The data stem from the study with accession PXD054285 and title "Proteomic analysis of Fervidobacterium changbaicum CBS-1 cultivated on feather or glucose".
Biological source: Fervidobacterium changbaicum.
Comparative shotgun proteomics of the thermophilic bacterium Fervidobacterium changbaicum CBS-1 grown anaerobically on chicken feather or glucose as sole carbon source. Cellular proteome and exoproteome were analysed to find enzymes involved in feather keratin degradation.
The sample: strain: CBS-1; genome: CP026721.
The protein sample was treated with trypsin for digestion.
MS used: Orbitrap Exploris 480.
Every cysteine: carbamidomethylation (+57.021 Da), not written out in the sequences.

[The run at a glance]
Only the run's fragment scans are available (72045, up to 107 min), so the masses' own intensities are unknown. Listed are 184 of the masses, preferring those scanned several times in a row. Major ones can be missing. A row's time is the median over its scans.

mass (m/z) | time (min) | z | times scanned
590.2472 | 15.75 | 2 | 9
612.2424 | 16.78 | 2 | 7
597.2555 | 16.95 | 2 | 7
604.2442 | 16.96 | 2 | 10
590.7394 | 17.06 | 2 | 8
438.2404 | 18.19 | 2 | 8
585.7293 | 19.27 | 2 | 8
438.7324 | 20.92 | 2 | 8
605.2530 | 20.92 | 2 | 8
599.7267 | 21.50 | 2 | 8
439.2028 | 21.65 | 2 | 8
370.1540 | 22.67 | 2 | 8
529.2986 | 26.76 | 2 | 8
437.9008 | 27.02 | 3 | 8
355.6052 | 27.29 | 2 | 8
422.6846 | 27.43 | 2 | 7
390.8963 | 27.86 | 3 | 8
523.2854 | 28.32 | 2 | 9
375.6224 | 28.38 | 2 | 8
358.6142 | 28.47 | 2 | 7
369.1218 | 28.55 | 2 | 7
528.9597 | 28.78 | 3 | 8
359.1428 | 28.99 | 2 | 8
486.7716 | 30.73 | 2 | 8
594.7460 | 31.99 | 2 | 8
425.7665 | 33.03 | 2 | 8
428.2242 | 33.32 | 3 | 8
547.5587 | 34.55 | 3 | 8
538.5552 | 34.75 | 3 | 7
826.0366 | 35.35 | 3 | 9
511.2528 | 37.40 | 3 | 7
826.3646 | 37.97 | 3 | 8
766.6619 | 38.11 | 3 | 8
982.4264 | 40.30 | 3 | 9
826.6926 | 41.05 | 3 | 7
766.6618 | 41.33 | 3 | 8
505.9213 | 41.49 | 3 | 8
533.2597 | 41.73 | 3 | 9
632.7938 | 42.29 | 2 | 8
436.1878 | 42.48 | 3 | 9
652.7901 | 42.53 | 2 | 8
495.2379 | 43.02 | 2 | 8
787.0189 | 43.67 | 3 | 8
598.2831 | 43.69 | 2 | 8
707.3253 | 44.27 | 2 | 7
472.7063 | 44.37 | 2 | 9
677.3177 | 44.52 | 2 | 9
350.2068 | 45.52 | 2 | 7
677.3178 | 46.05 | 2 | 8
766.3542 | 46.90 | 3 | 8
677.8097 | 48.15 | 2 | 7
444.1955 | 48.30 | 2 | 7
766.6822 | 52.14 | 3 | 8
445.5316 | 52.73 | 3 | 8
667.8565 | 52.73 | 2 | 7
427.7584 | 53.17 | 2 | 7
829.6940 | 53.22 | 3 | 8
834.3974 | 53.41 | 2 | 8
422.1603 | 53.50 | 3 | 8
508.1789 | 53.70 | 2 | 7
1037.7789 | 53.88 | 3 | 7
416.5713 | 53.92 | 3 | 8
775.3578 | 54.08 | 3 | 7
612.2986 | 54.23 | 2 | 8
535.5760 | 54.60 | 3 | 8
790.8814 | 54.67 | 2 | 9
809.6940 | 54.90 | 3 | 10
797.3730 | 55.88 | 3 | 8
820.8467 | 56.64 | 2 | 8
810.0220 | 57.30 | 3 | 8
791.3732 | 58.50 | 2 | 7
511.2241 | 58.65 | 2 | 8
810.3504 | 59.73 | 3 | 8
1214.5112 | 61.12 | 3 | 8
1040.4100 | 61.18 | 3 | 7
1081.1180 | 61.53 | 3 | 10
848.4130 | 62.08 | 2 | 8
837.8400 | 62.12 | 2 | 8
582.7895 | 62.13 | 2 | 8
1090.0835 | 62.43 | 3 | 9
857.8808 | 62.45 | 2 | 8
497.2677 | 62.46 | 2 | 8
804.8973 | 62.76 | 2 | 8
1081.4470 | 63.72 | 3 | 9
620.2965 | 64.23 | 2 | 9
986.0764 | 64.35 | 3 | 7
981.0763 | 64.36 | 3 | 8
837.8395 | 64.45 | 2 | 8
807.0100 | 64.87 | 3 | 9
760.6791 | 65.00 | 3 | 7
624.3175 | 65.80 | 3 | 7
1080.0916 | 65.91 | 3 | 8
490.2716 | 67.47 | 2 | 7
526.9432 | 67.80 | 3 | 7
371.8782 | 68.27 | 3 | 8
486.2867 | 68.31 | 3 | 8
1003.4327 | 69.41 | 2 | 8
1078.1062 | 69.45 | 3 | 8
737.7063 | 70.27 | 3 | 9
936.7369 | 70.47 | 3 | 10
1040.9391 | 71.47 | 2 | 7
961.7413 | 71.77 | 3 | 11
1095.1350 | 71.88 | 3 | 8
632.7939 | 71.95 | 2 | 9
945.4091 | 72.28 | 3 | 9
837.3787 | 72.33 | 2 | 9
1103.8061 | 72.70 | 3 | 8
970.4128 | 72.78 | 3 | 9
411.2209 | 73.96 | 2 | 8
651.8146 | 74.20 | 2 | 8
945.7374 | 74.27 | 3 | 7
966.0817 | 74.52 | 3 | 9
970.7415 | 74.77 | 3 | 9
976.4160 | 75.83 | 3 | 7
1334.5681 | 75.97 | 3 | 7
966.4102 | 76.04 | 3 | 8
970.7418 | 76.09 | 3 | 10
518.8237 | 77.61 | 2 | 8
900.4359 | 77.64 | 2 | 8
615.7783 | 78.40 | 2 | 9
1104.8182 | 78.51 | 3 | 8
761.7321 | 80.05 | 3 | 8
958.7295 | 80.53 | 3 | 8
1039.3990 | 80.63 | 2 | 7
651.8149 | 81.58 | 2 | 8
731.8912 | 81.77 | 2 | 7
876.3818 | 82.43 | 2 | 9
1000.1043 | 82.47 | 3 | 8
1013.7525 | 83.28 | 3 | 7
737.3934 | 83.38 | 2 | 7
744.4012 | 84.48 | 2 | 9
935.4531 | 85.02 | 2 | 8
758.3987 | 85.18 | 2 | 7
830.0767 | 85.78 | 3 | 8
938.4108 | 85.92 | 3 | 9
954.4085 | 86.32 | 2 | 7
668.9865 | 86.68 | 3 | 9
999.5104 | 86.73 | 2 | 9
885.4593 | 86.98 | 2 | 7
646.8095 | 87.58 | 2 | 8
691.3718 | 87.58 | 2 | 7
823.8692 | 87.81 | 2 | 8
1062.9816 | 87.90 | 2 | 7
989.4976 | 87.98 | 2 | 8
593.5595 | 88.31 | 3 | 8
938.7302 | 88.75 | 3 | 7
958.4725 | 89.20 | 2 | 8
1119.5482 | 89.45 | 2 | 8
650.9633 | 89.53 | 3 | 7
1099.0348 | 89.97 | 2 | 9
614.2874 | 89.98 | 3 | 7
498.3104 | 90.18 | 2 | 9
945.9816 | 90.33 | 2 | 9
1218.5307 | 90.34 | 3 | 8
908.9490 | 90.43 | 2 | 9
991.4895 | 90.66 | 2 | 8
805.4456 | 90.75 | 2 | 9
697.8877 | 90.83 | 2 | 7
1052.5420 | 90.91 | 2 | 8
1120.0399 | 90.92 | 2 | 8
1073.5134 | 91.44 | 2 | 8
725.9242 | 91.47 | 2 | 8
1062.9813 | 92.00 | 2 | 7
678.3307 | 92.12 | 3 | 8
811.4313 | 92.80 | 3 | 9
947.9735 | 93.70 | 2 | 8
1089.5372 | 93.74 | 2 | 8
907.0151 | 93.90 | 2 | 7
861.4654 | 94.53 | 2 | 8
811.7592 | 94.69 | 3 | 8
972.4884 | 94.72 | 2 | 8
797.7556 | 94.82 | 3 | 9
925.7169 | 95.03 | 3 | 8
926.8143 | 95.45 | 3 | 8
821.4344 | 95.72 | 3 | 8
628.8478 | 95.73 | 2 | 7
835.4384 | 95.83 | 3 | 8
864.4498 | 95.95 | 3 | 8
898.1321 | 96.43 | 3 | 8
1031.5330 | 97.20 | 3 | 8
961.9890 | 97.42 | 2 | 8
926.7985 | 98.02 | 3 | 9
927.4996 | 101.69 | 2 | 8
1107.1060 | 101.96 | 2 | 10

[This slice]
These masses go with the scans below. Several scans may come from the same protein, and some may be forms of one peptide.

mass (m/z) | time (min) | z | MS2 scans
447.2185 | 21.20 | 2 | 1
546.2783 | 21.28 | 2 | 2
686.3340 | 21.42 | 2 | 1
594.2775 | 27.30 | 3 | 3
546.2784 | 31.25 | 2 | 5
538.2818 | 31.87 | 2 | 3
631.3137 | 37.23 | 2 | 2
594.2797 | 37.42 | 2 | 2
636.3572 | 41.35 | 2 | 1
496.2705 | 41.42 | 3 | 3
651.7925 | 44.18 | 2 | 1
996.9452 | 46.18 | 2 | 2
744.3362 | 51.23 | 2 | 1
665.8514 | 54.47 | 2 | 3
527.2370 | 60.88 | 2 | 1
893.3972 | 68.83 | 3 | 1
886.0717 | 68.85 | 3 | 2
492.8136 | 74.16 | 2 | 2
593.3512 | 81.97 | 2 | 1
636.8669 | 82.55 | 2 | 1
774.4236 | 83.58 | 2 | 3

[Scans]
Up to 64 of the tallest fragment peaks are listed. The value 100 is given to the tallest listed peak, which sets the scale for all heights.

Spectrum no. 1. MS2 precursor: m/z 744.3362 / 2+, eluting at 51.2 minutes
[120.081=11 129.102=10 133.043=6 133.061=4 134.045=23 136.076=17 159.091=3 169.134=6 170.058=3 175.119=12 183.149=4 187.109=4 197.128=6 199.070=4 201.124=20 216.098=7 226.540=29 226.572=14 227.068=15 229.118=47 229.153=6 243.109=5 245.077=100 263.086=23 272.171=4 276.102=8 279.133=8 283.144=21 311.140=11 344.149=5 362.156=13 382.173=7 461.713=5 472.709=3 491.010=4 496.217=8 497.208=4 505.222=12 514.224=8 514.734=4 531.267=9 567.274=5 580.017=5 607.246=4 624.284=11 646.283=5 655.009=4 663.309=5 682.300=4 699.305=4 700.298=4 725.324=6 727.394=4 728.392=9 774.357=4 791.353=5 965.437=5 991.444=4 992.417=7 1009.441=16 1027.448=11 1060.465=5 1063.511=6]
Peak assignments: 134.05: y1 +D; 263.09: y2 +E; 362.16: y3 +V; 311.14: b2 +FY; 382.17: b3 +A; 496.22: b4 +N; 624.28: b5 +Q; 725.32: b6 +T; 1027.45: b9 +TNS; 245.08: y2-H2O; 344.15: y3-H2O; 607.25: b5-NH3; 1009.44: b9-H2O; 283.14: a2; 187.11: int. SV; 201.12: int. VE-CO; 216.10: int. TN; 229.12: int. VE; 243.11: int. NQ; 120.08: F immonium; 136.08: Y immonium
Plausible peptides:
- FYANQTTNSVVED: almost certain, 99%
Protein: GLUG domain-containing protein (CBS1_07545, A0ABX5QT97)

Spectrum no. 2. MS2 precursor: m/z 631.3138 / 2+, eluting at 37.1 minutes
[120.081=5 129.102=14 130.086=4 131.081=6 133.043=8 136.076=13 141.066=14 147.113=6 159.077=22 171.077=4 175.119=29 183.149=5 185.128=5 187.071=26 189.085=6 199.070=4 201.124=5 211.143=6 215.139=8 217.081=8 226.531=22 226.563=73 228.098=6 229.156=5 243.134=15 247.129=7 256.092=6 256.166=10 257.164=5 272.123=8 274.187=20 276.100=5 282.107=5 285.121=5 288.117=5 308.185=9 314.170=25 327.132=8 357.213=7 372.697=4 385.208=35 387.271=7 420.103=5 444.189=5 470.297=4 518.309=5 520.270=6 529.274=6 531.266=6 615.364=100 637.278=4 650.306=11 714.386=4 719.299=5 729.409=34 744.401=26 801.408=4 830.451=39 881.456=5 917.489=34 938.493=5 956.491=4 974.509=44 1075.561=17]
Peak assignments: 175.12: y1 +R; 274.19: y2 +V; 387.27: y3 +I; 518.31: y4 +M; 615.36: y5 +P; 729.41: y6 +N; 830.45: y7 +T; 917.49: y8 +S; 974.51: y9 +G; 1075.56: y10 +T; 187.07: b2 +AD; 288.12: b3 +T; 257.16: y2-NH3; 956.49: y9-H2O; 529.27: y10-H2O²⁺; 327.13: b4-H2O; 159.08: a2; 171.08: int. ST-H2O; 189.09: int. ST; 199.07: int. DT-H2O; 217.08: int. DT; 444.19: int. TNPM
Plausible peptides:
- ADTGSTNPMIVR: almost certain, 99%
Protein: GLUG domain-containing protein (CBS1_07545, A0ABX5QT97)

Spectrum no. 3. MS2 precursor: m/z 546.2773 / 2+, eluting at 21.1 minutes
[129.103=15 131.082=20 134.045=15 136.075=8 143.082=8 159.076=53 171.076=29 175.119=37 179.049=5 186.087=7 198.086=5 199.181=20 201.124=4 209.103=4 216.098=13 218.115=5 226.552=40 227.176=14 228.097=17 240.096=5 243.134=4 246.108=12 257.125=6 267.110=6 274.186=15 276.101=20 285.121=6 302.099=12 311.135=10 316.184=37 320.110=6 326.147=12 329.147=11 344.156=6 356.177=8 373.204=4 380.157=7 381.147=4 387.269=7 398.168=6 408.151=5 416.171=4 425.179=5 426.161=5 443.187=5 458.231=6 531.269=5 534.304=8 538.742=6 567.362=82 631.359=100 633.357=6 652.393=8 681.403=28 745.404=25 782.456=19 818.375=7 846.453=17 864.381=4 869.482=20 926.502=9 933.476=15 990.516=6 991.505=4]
Against scan 2, this peptide measures about 170.07 Da lighter. Shared peaks include that scan's y1, y2 and y3.
Peak assignments: 175.12: y1 +R; 274.19: y2 +V; 387.27: y3 +I; 534.30: y4 +M(+15.99); 631.36: y5 +P; 316.18: y5²⁺; 745.40: y6 +N; 373.20: y6²⁺; 846.45: y7 +T; 933.48: y8 +S; 990.52: y9 +G; 159.08: b2 +TG; 246.11: b3 +S; 818.38: b8; 567.36: y5-CH4SO; 681.40: y6-CH4SO; 782.46: y7-CH4SO; 869.48: y8-CH4SO; 458.23: y8-H2O²⁺; 926.50: y9-CH4SO; 228.10: b3-H2O; 329.15: b4-H2O; 443.19: b5-H2O; 131.08: a2; 218.12: a3; 198.09: int. TN-H2O; 216.10: int. TN
Plausible peptides:
- TGSTNPM(+15.99)IVR: almost certain, 99%
Protein: GLUG domain-containing protein (CBS1_07545, A0ABX5QT97)

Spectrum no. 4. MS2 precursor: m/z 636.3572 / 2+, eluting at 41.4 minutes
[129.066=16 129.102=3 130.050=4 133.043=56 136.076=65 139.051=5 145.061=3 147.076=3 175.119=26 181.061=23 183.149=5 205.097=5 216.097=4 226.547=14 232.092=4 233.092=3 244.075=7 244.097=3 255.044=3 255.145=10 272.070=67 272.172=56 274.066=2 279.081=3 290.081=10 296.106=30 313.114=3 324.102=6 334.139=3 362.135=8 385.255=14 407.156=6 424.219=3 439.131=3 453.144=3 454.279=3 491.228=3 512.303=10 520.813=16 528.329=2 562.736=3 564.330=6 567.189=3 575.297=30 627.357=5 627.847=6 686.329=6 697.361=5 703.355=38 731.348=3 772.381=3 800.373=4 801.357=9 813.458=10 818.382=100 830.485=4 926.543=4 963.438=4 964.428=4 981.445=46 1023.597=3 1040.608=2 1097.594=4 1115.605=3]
Peak assignments: 175.12: y1 +R; 830.49: y7; 520.81: y9²⁺ +PL; 564.33: y10²⁺ +S; 145.06: b2 +SG; 232.09: b3 +S; 1097.59: b11; 528.33: y4-NH3; 813.46: y7-NH3; 926.54: y8-NH3; 1023.60: y9-NH3; 512.30: y9-NH3²⁺; 424.22: b5-H2O; 627.36: prec-H2O²⁺; 627.85: prec-NH3²⁺
Plausible peptides:
- SGSPLGEVTIRR: more likely than not, 75%
- something unlisted: less likely, 25%
Protein: GLUG domain-containing protein (CBS1_07545, A0ABX5QT97), if the peptide is right

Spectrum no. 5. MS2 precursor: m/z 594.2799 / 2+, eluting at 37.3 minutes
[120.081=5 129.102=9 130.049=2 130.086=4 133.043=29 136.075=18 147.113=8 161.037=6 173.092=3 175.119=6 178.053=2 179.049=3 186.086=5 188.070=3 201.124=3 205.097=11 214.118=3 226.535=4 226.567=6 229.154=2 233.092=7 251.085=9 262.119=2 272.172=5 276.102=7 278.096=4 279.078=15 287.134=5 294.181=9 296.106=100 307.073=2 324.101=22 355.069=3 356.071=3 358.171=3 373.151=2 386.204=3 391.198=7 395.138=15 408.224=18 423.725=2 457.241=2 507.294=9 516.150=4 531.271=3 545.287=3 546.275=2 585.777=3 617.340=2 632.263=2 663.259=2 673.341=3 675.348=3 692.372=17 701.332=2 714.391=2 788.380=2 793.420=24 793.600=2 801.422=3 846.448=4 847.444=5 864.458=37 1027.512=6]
Peak assignments: 147.11: y1 +K; 294.18: y2 +F; 408.22: y3 +N; 507.29: y4 +V; 692.37: y6 +GQ; 793.42: y7 +T; 864.46: y8 +A; 1027.51: y9 +Y; 324.10: b2 +CY; 395.14: b3 +A; 129.10: y1-H2O; 130.09: y1-NH3; 391.20: y3-NH3; 675.35: y6-NH3; 846.45: y8-H2O; 423.73: y8-H2O²⁺; 663.26: b6-H2O; 133.04: a1; 296.11: a2; 173.09: int. AT; 186.09: int. GQ; 214.12: int. VN; 262.12: int. NF; 287.13: int. TGQ; 358.17: int. ATGQ; 386.20: int. TGQV; 120.08: F immonium; 136.08: Y immonium
Plausible peptides:
- CYATGQVNFK: almost certain, 99%
Protein: GLUG domain-containing protein (CBS1_07545, A0ABX5QT97)

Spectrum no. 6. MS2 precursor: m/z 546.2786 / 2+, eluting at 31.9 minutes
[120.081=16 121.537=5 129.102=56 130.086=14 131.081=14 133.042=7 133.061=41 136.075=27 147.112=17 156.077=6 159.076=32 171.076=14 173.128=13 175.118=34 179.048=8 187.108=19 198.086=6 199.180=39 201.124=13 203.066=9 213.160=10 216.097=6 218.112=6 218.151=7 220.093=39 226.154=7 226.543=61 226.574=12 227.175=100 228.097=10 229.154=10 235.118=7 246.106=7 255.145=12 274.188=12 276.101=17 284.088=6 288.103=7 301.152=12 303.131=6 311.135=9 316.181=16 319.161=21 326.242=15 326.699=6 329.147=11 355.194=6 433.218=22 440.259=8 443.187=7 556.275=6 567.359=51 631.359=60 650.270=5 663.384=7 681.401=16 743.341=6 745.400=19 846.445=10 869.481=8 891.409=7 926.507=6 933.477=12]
Same precursor as scan 3, but 11 min later. Recurring here: scan 3's b3, y1, y2, y5, y5²⁺, y6, y7 and y8.
Peak assignments: 175.12: y1 +R; 274.19: y2 +V; 631.36: y5 +PM(+15.99)I; 316.18: y5²⁺; 745.40: y6 +N; 846.45: y7 +T; 933.48: y8 +S; 159.08: b2 +TG; 246.11: b3 +S; 567.36: y5-CH4SO; 681.40: y6-CH4SO; 869.48: y8-CH4SO; 926.51: y9-CH4SO; 228.10: b3-H2O; 329.15: b4-H2O; 443.19: b5-H2O; 131.08: a2; 218.11: a3; 303.13: int. STN
Plausible peptides:
- TGSTNPM(+15.99)IVR: almost certain, 99%
Protein: GLUG domain-containing protein (CBS1_07545, A0ABX5QT97)

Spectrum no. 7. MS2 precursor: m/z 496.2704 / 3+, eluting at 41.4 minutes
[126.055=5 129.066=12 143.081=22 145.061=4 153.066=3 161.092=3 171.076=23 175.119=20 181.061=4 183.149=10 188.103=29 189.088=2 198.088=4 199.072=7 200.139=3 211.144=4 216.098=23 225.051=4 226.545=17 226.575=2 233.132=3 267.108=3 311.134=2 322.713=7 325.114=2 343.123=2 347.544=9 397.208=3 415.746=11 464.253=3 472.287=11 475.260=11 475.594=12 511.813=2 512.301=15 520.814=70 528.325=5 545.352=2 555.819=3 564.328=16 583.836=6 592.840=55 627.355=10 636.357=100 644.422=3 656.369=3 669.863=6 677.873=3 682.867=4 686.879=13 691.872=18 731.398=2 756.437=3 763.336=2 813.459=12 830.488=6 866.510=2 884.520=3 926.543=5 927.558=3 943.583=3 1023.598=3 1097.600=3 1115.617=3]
Peak assignments: 175.12: y1 +R; 545.35: y4 +TIR; 644.42: y5 +V; 322.71: y5²⁺; 830.49: y7 +GE; 415.75: y7²⁺; 472.29: y8²⁺ +L; 520.81: y9²⁺ +P; 564.33: y10²⁺ +S; 592.84: y11²⁺ +G; 636.36: y12²⁺ +S; 686.88: y13²⁺ +T; 216.10: b2 +NT; 528.33: y4-NH3; 756.44: y6-NH3; 813.46: y7-NH3; 926.54: y8-NH3; 1023.60: y9-NH3; 511.81: y9-H2O²⁺; 512.30: y9-NH3²⁺; 555.82: y10-NH3²⁺; 583.84: y11-H2O²⁺; 627.36: y12-H2O²⁺; 677.87: y13-H2O²⁺; 198.09: b2-H2O; 199.07: b2-NH3; 343.12: b4-NH3; 188.10: a2; 145.06: int. SG; 161.09: int. TS-CO; 171.08: int. TS-H2O; 183.15: int. PL-CO; 189.09: int. TS; 211.14: int. PL; 397.21: int. PLGE
Plausible peptides:
- NTSGSPLGEVTIRR: almost certain, 99%
Protein: GLUG domain-containing protein (CBS1_07545, A0ABX5QT97)

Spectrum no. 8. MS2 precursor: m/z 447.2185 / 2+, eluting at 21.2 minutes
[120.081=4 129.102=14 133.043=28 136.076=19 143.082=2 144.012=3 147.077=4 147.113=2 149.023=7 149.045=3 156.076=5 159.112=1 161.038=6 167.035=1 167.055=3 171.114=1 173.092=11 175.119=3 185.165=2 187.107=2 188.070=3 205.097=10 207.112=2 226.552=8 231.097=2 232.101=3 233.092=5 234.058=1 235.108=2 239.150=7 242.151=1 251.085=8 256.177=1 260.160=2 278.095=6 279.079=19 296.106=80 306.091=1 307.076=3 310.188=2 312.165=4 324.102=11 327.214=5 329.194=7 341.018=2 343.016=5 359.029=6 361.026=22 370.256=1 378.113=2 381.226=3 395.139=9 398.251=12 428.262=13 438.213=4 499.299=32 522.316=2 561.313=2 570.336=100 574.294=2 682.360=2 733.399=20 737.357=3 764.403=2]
Peak assignments: 173.09: y2 +PG; 329.19: y3 +R; 428.26: y4 +V; 499.30: y5 +A; 570.34: y6 +A; 733.40: y7 +Y; 324.10: b2 +CY; 395.14: b3 +A; 312.17: y3-NH3; 306.09: b2-H2O; 133.04: a1; 296.11: a2; 438.21: prec-H2O²⁺; 143.08: int. AA; 171.11: int. AV; 207.11: int. YA-CO; 235.11: int. YA; 242.15: int. AAV; 256.18: int. VR; 327.21: int. AVR; 398.25: int. AAVR; 136.08: Y immonium
Plausible peptides:
- CYAAVRPG: almost certain, 99%
Protein: GLUG domain-containing protein (CBS1_07545, A0ABX5QT97)

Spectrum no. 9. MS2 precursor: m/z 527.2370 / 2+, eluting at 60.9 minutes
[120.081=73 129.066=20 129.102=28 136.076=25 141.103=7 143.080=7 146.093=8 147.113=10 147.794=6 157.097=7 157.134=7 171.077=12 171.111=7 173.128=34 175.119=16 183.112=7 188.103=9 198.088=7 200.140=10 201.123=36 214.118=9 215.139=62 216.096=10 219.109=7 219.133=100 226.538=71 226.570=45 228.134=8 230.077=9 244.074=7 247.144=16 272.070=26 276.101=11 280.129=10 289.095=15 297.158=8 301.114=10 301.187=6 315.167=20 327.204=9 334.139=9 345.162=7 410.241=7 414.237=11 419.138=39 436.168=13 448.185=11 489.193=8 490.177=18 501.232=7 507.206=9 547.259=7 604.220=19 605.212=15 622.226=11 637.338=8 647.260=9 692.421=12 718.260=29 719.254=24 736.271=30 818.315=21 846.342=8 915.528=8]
Peak assignments: 219.13: y2 +TV; 289.10: b2 +QC; 436.17: b3 +F; 507.21: b4 +A; 622.23: b5 +D; 736.27: b6 +N; 201.12: y2-H2O; 414.24: y4-H2O; 272.07: b2-NH3; 419.14: b3-NH3; 489.19: b4-H2O; 490.18: b4-NH3; 604.22: b5-H2O; 718.26: b6-H2O; 818.32: b7-NH3; 214.12: int. NV; 230.08: int. DN; 297.16: int. NVT-H2O; 301.11: int. ADN; 315.17: int. NVT; 334.14: int. FAD; 120.08: F immonium
Plausible peptides:
- QCFADNVTV: almost certain, 99%
Protein: GLUG domain-containing protein (CBS1_07545, A0ABX5QT97)

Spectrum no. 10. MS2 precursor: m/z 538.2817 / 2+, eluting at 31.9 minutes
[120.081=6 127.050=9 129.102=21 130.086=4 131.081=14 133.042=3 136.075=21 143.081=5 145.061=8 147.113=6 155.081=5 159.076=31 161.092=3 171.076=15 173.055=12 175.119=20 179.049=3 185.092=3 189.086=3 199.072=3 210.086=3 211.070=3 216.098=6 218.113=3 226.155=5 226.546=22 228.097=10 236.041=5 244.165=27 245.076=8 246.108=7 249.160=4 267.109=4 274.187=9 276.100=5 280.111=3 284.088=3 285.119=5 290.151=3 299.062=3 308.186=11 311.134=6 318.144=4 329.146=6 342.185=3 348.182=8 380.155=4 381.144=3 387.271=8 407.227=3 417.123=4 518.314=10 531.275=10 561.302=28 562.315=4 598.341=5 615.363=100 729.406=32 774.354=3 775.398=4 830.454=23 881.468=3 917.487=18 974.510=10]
Relative to scan 3, this peptide measures about 15.99 Da lighter. Shared peaks include that scan's b2, b3, y1, y2 and y3. Shifted by that mass, divided by the ion's charge: scan 3's y4 to 518.31, y5 to 615.36, y5²⁺ to 308.19, y6 to 729.41, y7 to 830.45.
Peak assignments: 175.12: y1 +R; 274.19: y2 +V; 387.27: y3 +I; 518.31: y4 +M; 615.36: y5 +P; 308.19: y5²⁺; 729.41: y6 +N; 830.45: y7 +T; 917.49: y8 +S; 974.51: y9 +G; 159.08: b2 +TG; 246.11: b3 +S; 598.34: y5-NH3; 228.10: b3-H2O; 329.15: b4-H2O; 131.08: a2; 218.11: a3; 127.05: int. GS-H2O; 145.06: int. GS; 161.09: int. ST-CO; 171.08: int. ST-H2O; 189.09: int. ST; 216.10: int. TN; 342.19: int. PMI
Plausible peptides:
- TGSTNPMIVR: almost certain, 99%
Protein: GLUG domain-containing protein (CBS1_07545, A0ABX5QT97)

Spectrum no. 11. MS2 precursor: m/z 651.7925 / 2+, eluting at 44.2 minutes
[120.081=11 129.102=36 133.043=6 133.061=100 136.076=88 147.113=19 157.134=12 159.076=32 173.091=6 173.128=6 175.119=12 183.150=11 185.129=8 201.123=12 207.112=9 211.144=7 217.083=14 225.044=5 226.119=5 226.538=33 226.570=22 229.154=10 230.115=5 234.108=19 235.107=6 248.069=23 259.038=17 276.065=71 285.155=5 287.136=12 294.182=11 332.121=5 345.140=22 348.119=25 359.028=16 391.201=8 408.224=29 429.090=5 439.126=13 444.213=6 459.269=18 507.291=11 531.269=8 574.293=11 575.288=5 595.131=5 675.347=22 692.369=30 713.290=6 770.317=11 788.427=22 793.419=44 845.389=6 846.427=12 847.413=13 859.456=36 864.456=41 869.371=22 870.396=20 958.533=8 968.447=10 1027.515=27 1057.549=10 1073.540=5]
Compared with scan 5, this peptide measures about 115.03 Da heavier. The peaks in common include that scan's y1, y2, y3, y4, y6, y7, y8 and y9. Moved by the same mass: scan 5's b2 to 439.13 (b3 here).
Peak assignments: 147.11: y1 +K; 294.18: y2 +F; 408.22: y3 +N; 507.29: y4 +V; 692.37: y6 +GQ; 793.42: y7 +T; 864.46: y8 +A; 1027.52: y9 +Y; 276.07: b2 +DC; 439.13: b3 +Y; 129.10: y1-H2O; 391.20: y3-NH3; 675.35: y6-NH3; 248.07: a2; 230.12: int. ATG; 285.16: int. GQV; 287.14: int. TGQ; 120.08: F immonium; 133.04: C(cam) immonium; 136.08: Y immonium
Plausible peptides:
- DCYATGQVNFK: almost certain, 99%
Protein: GLUG domain-containing protein (CBS1_07545, A0ABX5QT97)

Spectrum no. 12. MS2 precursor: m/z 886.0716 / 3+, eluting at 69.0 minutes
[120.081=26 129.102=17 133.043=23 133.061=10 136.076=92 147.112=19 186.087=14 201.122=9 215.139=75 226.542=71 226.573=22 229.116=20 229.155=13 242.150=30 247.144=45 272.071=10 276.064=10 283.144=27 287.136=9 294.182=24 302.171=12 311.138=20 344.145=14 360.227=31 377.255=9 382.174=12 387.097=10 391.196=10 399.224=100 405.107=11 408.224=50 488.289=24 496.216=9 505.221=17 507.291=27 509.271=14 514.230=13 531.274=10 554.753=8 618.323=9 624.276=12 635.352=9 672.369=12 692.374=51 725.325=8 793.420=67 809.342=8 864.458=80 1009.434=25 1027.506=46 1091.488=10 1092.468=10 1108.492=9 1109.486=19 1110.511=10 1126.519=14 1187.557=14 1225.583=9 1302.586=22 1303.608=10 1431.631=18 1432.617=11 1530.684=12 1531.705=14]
Compared with scan 1, the neutral mass is about 1168.54 Da heavier. Shared peaks include that scan's b2, b3, b4, b5 and b6. Moved by the same mass: scan 1's y1 to 1302.59 (y11 here), y2 to 1431.63 (y12 here), y3 to 1530.68 (y13 here).
Peak assignments: 147.11: y1 +K; 294.18: y2 +F; 408.22: y3 +N; 507.29: y4 +V; 635.35: y5 +Q; 692.37: y6 +G; 793.42: y7 +T; 864.46: y8 +A; 1027.51: y9 +Y; 1187.56: y10 +C; 1302.59: y11 +D; 1431.63: y12 +E; 1530.68: y13 +V; 311.14: b2 +FY; 382.17: b3 +A; 496.22: b4 +N; 624.28: b5 +Q; 725.33: b6 +T; 1126.52: b10; 1225.58: b11 +V; 129.10: y1-H2O; 391.20: y3-NH3; 618.32: y5-NH3; 809.34: b7-NH3; 1009.43: b9-H2O; 1108.49: b10-H2O; 1109.49: b10-NH3; 283.14: a2; 186.09: int. AN; 201.12: int. VE-CO; 229.12: int. VE; 276.06: int. DC; 287.14: int. TGQ; 344.15: int. VED; 387.10: int. EDC-H2O; 405.11: int. EDC; 120.08: F immonium; 133.04: C(cam) immonium; 136.08: Y immonium
Plausible peptides:
- FYANQTTNSVVEDCYATGQVNFK: almost certain, 99%
Protein: GLUG domain-containing protein (CBS1_07545, A0ABX5QT97)

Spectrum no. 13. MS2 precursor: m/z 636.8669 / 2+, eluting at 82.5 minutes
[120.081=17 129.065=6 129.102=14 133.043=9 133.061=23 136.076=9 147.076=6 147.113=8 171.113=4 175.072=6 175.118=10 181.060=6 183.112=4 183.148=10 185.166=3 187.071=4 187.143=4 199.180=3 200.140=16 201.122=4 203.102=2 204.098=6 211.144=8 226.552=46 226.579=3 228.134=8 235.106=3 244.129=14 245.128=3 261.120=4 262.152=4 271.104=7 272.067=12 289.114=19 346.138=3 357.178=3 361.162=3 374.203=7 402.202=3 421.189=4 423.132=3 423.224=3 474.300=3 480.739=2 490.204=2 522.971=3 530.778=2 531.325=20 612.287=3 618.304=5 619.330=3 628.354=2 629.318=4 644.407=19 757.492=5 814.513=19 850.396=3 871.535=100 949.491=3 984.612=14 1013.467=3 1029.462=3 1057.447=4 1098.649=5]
Peak assignments: 175.12: y1 +R; 262.15: y2 +S; 474.30: y4 +LV; 531.33: y5 +G; 644.41: y6 +I; 757.49: y7 +L; 814.51: y8 +G; 871.54: y9 +G; 984.61: y10 +I; 1098.65: y11 +N; 175.07: b2 +SS; 289.11: b3 +N; 402.20: b4 +I; 629.32: b7 +GGL; 245.13: y2-NH3; 271.10: b3-H2O; 612.29: b7-NH3; 147.08: a2; 261.12: a3; 374.20: a4; 628.35: prec-NH3²⁺; 171.11: int. IG; 200.14: int. NI-CO; 228.13: int. NI
Plausible peptides:
- SSNIGGLIGLVSR: almost certain, 99%
Protein: GLUG domain-containing protein (CBS1_07545, A0ABX5QT97)

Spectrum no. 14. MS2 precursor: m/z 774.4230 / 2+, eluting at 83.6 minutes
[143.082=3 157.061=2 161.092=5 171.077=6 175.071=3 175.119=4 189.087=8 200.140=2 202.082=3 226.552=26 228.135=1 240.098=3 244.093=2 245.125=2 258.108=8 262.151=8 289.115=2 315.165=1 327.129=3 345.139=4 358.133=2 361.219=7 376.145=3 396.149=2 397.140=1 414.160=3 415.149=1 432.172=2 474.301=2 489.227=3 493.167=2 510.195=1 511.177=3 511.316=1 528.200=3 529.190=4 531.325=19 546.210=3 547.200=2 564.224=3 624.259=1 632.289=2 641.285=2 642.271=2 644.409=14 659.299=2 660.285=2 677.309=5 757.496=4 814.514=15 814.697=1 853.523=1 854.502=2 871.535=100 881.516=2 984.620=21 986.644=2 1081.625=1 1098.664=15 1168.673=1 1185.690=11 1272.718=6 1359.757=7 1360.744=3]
Relative to scan 13, the neutral mass is about 275.11 Da heavier. Shared peaks include that scan's y4, y5, y6, y7, y8, y9, y10 and y11. Moved by the same mass: that scan's b3 to 564.22 (b6 here), b4 to 677.31 (b7 here).
Peak assignments: 175.12: y1 +R; 262.15: y2 +S; 361.22: y3 +V; 474.30: y4 +L; 531.33: y5 +G; 644.41: y6 +I; 757.50: y7 +L; 814.51: y8 +G; 871.54: y9 +G; 984.62: y10 +I; 1098.66: y11 +N; 1185.69: y12 +S; 1272.72: y13 +S; 1359.76: y14 +S; 189.09: b2 +ST; 564.22: b6; 677.31: b7 +I; 245.13: y2-NH3; 853.52: y9-H2O; 854.50: y9-NH3; 1168.67: y12-NH3; 171.08: b2-H2O; 258.11: b3-H2O; 345.14: b4-H2O; 432.17: b5-H2O; 546.21: b6-H2O; 547.20: b6-NH3; 659.30: b7-H2O; 660.29: b7-NH3; 161.09: a2; 157.06: int. SS-H2O; 175.07: int. SS; 200.14: int. NI-CO; 202.08: int. SN; 228.14: int. NI; 289.12: int. SSN; 315.17: int. SNI; 376.15: int. SSSN
Plausible peptides:
- STSSSNIGGLIGLVSR: almost certain, 99%
Protein: GLUG domain-containing protein (CBS1_07545, A0ABX5QT97)

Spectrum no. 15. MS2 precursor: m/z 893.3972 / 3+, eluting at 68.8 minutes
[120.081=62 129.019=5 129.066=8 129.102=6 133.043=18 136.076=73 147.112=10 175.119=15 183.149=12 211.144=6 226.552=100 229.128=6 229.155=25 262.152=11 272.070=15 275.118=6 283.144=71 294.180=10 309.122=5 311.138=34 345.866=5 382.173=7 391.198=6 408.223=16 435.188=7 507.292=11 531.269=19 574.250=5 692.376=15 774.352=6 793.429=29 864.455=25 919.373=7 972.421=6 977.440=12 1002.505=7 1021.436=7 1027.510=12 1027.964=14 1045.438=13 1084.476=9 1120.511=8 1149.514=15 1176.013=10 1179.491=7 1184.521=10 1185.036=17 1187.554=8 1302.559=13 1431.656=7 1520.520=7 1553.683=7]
Compared with scan 12, this peptide measures about 21.98 Da heavier. The peaks in common include scan 12's y3, y4, y6, y7, y8, y9, y10 and y11.
Peak assignments: 147.11: y1 +K; 294.18: y2 +F; 408.22: y3 +N; 507.29: y4 +V; 692.38: y6 +GQ; 793.43: y7 +T; 864.46: y8 +A; 1027.51: y9 +Y; 1187.55: y10 +C; 1302.56: y11 +D; 977.44: y17²⁺; 1027.96: y18²⁺ +T; 1184.52: y21²⁺ +ANQ; 311.14: b2 +FY; 382.17: b3 +A; 129.10: y1-H2O; 391.20: y3-NH3; 1176.01: y21-NH3²⁺; 283.14: a2; 120.08: F immonium; 133.04: C(cam) immonium; 136.08: Y immonium
Plausible peptides:
- FYANQTTNSVVEDCYATGQVNFK + a sodium ion in place of a proton (+21.982 Da) (site open): highly likely, 90%
Protein: GLUG domain-containing protein (CBS1_07545, A0ABX5QT97)

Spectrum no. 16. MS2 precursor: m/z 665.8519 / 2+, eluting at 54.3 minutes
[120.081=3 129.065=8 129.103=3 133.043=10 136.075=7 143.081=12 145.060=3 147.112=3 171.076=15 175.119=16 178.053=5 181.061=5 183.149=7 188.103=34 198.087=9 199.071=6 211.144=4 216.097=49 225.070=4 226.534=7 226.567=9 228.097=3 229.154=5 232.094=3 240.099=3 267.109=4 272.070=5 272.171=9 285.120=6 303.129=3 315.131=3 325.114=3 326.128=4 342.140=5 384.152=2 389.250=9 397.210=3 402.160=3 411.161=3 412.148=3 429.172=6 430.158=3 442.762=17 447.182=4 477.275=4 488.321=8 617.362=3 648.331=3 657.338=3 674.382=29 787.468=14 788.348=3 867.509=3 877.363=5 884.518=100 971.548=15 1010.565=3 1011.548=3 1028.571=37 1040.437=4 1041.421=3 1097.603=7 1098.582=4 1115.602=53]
Against scan 7, this peptide measures about 156.10 Da lighter. The peaks in common include scan 7's b2 and y1. Moved by the same mass, divided by the ion's charge: scan 7's y4 to 389.25 (y3 here), y5 to 488.32 (y4 here), y7 to 674.38 (y6 here), y9²⁺ to 442.76 (y8²⁺ here).
Peak assignments: 175.12: y1 +R; 389.25: y3 +TI; 488.32: y4 +V; 617.36: y5 +E; 674.38: y6 +G; 787.47: y7 +L; 884.52: y8 +P; 442.76: y8²⁺; 971.55: y9 +S; 1028.57: y10 +G; 1115.60: y11 +S; 216.10: b2 +NT; 303.13: b3 +S; 447.18: b5 +GS; 477.28: y9-H2O²⁺; 1010.57: y10-H2O; 1011.55: y10-NH3; 1098.58: y11-NH3; 198.09: b2-H2O; 199.07: b2-NH3; 285.12: b3-H2O; 342.14: b4-H2O; 429.17: b5-H2O; 430.16: b5-NH3; 188.10: a2; 657.34: prec-NH3²⁺; 145.06: int. SG; 183.15: int. PL-CO; 211.14: int. PL; 232.09: int. SGS; 397.21: int. PLGE
Plausible peptides:
- NTSGSPLGEVTIR: almost certain, 99%
Protein: GLUG domain-containing protein (CBS1_07545, A0ABX5QT97)

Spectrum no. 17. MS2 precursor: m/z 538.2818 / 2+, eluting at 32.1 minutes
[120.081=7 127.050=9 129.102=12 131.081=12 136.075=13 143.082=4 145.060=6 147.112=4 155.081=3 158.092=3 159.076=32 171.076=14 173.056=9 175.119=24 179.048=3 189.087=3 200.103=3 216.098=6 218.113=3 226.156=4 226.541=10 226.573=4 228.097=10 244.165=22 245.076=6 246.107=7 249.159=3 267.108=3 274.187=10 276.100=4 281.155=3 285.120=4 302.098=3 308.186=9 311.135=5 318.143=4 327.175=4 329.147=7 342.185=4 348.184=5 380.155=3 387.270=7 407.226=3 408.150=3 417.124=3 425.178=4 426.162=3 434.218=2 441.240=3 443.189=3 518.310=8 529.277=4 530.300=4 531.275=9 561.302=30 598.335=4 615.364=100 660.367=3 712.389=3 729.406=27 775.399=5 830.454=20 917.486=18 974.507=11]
The same precursor as scan 10 and at about the same time. Recurring here: that scan's y3, y4, y5, y5²⁺, y6, y7, y8 and y9.
Peak assignments: 175.12: y1 +R; 274.19: y2 +V; 387.27: y3 +I; 518.31: y4 +M; 615.36: y5 +P; 308.19: y5²⁺; 729.41: y6 +N; 830.45: y7 +T; 917.49: y8 +S; 974.51: y9 +G; 159.08: b2 +TG; 246.11: b3 +S; 158.09: y1-NH3; 598.34: y5-NH3; 228.10: b3-H2O; 329.15: b4-H2O; 443.19: b5-H2O; 131.08: a2; 218.11: a3; 529.28: prec-H2O²⁺; 127.05: int. GS-H2O; 145.06: int. GS; 171.08: int. ST-H2O; 189.09: int. ST; 216.10: int. TN; 342.19: int. PMI
Plausible peptides:
- TGSTNPMIVR: almost certain, 99%
Protein: GLUG domain-containing protein (CBS1_07545, A0ABX5QT97)

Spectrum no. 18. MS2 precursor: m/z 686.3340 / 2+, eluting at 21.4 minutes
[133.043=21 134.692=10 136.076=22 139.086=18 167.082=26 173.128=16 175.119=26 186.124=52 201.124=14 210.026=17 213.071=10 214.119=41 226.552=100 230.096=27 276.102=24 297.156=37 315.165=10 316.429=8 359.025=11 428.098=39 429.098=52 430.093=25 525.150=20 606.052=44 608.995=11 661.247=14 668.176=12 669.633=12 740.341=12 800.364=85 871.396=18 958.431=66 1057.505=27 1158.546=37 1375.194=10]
Peak assignments: 175.12: y1 +R; 800.36: y7; 871.40: y8 +A; 958.43: y9 +S; 1057.51: y10 +V; 1158.55: y11 +T; 214.12: b2 +NV; 315.17: b3 +T; 297.16: b3-H2O; 186.12: a2; 173.13: int. VT-CO; 201.12: int. VT
Plausible peptides:
- NVTVSAPNNDNAR: almost certain, 99%
Protein: GLUG domain-containing protein (CBS1_07545, A0ABX5QT97)

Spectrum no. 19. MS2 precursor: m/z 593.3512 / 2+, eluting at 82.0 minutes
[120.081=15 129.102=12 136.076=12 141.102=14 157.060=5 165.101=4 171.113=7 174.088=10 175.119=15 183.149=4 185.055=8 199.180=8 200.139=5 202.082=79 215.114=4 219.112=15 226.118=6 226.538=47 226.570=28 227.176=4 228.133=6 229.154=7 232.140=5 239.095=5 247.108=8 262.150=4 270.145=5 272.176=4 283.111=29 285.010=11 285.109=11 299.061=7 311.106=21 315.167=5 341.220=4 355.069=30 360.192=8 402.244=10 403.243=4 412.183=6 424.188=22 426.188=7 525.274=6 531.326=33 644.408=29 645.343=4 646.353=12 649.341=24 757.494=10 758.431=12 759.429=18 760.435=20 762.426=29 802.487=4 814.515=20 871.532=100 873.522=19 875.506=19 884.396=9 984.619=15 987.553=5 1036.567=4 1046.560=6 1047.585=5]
Relative to scan 13, the neutral mass is about 87.03 Da lighter. Shared peaks include scan 13's y1, y2, y5, y6, y7, y8, y9 and y10. Shifted by that mass: that scan's b3 to 202.08 (b2 here), b4 to 315.17 (b3 here).
Peak assignments: 175.12: y1 +R; 262.15: y2 +S; 531.33: y5 +GLV; 644.41: y6 +I; 757.49: y7 +L; 814.52: y8 +G; 871.53: y9 +G; 984.62: y10 +I; 202.08: b2 +SN; 315.17: b3 +I; 185.06: b2-NH3; 412.18: b5-NH3; 174.09: a2; 228.13: int. IGG; 341.22: int. IGGL
Plausible peptides:
- SNIGGLIGLVSR: almost certain, 99%
Protein: GLUG domain-containing protein (CBS1_07545, A0ABX5QT97)

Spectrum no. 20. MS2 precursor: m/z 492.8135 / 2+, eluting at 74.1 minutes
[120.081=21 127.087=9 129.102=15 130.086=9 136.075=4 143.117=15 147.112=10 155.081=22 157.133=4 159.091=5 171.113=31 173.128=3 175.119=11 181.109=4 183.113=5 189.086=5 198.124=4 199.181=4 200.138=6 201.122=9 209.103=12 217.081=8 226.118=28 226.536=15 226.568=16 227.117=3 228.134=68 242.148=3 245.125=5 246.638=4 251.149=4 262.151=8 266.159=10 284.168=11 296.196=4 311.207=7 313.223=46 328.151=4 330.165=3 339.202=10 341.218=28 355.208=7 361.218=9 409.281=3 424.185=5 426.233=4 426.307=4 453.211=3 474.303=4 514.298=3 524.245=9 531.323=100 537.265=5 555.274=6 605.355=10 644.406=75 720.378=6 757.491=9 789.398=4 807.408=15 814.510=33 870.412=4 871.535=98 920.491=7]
Relative to scan 19, this peptide measures about 201.08 Da lighter. Shared peaks include scan 19's y1, y2, y5, y6, y7, y8 and y9.
Peak assignments: 175.12: y1 +R; 262.15: y2 +S; 361.22: y3 +V; 474.30: y4 +L; 531.32: y5 +G; 644.41: y6 +I; 757.49: y7 +L; 814.51: y8 +G; 871.54: y9 +G; 171.11: b2 +IG; 228.13: b3 +G; 341.22: b4 +L; 245.13: y2-NH3; 514.30: y5-NH3; 143.12: a2; 200.14: a3; 313.22: a4
Plausible peptides:
- IGGLIGLVSR: almost certain, 99%
Protein: GLUG domain-containing protein (CBS1_07545, A0ABX5QT97)

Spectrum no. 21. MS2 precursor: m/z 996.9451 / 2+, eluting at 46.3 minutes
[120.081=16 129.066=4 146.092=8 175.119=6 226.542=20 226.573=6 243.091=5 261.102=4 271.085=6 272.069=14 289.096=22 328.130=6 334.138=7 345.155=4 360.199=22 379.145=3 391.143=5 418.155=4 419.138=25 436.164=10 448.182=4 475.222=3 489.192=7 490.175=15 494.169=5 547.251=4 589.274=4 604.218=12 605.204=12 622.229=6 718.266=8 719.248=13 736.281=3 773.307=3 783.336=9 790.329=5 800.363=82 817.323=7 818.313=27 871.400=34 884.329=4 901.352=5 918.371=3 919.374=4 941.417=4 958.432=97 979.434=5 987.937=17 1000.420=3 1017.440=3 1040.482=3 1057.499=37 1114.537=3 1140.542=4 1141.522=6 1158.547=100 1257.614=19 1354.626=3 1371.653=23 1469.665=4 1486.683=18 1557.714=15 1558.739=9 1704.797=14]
Compared with scan 18, the neutral mass is about 621.22 Da heavier. The peaks in common include scan 18's y1, y7, y8, y9, y10 and y11.
Peak assignments: 175.12: y1 +R; 360.20: y3 +NA; 475.22: y4 +D; 589.27: y5 +N; 800.36: y7 +PN; 871.40: y8 +A; 958.43: y9 +S; 1057.50: y10 +V; 1158.55: y11 +T; 1257.61: y12 +V; 1371.65: y13 +N; 1486.68: y14 +D; 1557.71: y15 +A; 1704.80: y16 +F; 289.10: b2 +QC; 436.16: b3 +F; 622.23: b5 +AD; 783.34: y7-NH3; 1040.48: y10-NH3; 1140.54: y11-H2O; 1141.52: y11-NH3; 1354.63: y13-NH3; 1469.67: y14-NH3; 271.09: b2-H2O; 272.07: b2-NH3; 418.16: b3-H2O; 419.14: b3-NH3; 489.19: b4-H2O; 490.18: b4-NH3; 604.22: b5-H2O; 605.20: b5-NH3; 718.27: b6-H2O; 719.25: b6-NH3; 817.32: b7-H2O; 818.31: b7-NH3; 918.37: b8-H2O; 1017.44: b9-H2O; 261.10: a2; 987.94: prec-H2O²⁺; 334.14: int. FAD; 379.15: int. CFA; 448.18: int. FADN; 494.17: int. CFAD; 120.08: F immonium
Plausible peptides:
- QCFADNVTVSAPNNDNAR: almost certain, 99%
Protein: GLUG domain-containing protein (CBS1_07545, A0ABX5QT97)

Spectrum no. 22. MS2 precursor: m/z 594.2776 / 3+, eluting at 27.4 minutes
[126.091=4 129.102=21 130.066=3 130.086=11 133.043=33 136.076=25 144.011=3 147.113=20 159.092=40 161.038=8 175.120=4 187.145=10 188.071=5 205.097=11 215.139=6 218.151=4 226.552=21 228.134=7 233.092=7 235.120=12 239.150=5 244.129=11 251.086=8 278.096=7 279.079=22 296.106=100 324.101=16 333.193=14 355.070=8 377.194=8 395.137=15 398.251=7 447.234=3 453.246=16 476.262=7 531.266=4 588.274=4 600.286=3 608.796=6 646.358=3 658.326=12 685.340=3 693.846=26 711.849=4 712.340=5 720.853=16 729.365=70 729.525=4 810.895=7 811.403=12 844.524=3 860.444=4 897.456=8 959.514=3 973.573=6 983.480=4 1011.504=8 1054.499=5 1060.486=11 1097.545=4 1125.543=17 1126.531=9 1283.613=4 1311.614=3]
Compared with scan 8, the neutral mass is about 887.39 Da heavier. The peaks in common include scan 8's b2 and b3. Moved by the same mass: scan 8's y2 to 1060.49 (y10 here).
Peak assignments: 147.11: y1 +K; 333.19: y2 +W; 447.23: y3 +N; 1060.49: y10; 608.80: y11²⁺ +R; 658.33: y12²⁺ +V; 693.85: y13²⁺ +A; 729.37: y14²⁺ +A; 810.90: y15²⁺ +Y; 324.10: b2 +CY; 395.14: b3 +A; 129.10: y1-H2O; 130.09: y1-NH3; 600.29: y11-NH3²⁺; 685.34: y13-NH3²⁺; 720.85: y14-NH3²⁺; 133.04: a1; 296.11: a2; 588.27: prec-H2O³⁺; 398.25: int. AAVR; 136.08: Y immonium; 159.09: W immonium; 811.40: y15²⁺+i
Plausible peptides:
- CYAAVRPGSSGNNNWK: almost certain, 99%
Protein: GLUG domain-containing protein (CBS1_07545, A0ABX5QT97)

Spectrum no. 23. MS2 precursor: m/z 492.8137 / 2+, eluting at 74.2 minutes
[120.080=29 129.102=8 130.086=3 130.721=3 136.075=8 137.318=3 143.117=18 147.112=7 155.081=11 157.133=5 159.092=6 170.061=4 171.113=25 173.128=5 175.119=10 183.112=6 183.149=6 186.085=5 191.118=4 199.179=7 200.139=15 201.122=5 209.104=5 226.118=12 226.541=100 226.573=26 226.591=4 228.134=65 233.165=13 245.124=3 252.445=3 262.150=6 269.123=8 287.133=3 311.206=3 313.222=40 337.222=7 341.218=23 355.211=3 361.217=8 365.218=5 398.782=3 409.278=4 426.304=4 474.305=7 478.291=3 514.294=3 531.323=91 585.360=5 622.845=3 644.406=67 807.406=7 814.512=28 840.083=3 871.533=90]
The same precursor as scan 20 and at about the same time. The peaks in common include that scan's y1, y2, y3, y4, y5, y6, y8 and y9.
Peak assignments: 175.12: y1 +R; 262.15: y2 +S; 361.22: y3 +V; 474.31: y4 +L; 531.32: y5 +G; 644.41: y6 +I; 814.51: y8 +GL; 871.53: y9 +G; 171.11: b2 +IG; 228.13: b3 +G; 341.22: b4 +L; 245.12: y2-NH3; 514.29: y5-NH3; 143.12: a2; 200.14: a3; 313.22: a4
Plausible peptides:
- IGGLIGLVSR: almost certain, 99%
Protein: GLUG domain-containing protein (CBS1_07545, A0ABX5QT97)

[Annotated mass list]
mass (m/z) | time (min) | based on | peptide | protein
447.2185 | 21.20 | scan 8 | CYAAVRPG | GLUG domain-containing protein (A0ABX5QT97)
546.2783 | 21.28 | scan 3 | TGSTNPM(+15.99)IVR | GLUG domain-containing protein (A0ABX5QT97)
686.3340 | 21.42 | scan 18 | NVTVSAPNNDNAR | GLUG domain-containing protein (A0ABX5QT97)
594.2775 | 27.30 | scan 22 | CYAAVRPGSSGNNNWK | GLUG domain-containing protein (A0ABX5QT97)
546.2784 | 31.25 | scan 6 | TGSTNPM(+15.99)IVR | GLUG domain-containing protein (A0ABX5QT97)
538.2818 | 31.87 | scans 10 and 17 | TGSTNPMIVR | GLUG domain-containing protein (A0ABX5QT97)
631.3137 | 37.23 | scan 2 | ADTGSTNPMIVR | GLUG domain-containing protein (A0ABX5QT97)
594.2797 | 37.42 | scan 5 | CYATGQVNFK | GLUG domain-containing protein (A0ABX5QT97)
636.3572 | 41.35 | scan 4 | SGSPLGEVTIRR (uncertain) | GLUG domain-containing protein (A0ABX5QT97), if the peptide is right
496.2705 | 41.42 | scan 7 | NTSGSPLGEVTIRR | GLUG domain-containing protein (A0ABX5QT97)
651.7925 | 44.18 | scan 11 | DCYATGQVNFK | GLUG domain-containing protein (A0ABX5QT97)
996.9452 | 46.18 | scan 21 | QCFADNVTVSAPNNDNAR | GLUG domain-containing protein (A0ABX5QT97)
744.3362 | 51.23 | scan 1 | FYANQTTNSVVED | GLUG domain-containing protein (A0ABX5QT97)
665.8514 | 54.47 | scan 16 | NTSGSPLGEVTIR | GLUG domain-containing protein (A0ABX5QT97)
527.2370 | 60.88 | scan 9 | QCFADNVTV | GLUG domain-containing protein (A0ABX5QT97)
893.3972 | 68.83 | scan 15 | FYANQTTNSVVEDCYATGQVNFK plus a sodium ion in place of a proton (+21.982 Da), site not determined | GLUG domain-containing protein (A0ABX5QT97)
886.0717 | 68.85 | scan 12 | FYANQTTNSVVEDCYATGQVNFK | GLUG domain-containing protein (A0ABX5QT97)
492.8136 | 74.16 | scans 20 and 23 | IGGLIGLVSR | GLUG domain-containing protein (A0ABX5QT97)
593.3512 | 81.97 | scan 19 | SNIGGLIGLVSR | GLUG domain-containing protein (A0ABX5QT97)
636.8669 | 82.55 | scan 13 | SSNIGGLIGLVSR | GLUG domain-containing protein (A0ABX5QT97)
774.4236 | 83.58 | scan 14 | STSSSNIGGLIGLVSR | GLUG domain-containing protein (A0ABX5QT97)

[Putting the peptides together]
- Scans 1, 2, 3, 5, 6, 7, 8, 9, 10, 11, 12, 13, 14, 15, 16, 17, 18, 19, 20, 21, 22 and 23: 17 peptides of GLUG domain-containing protein (CBS1_07545, A0ABX5QT97). These scans cover residues 568-597 and 605-673 of its 747 residues. Scan 4 may belong here too.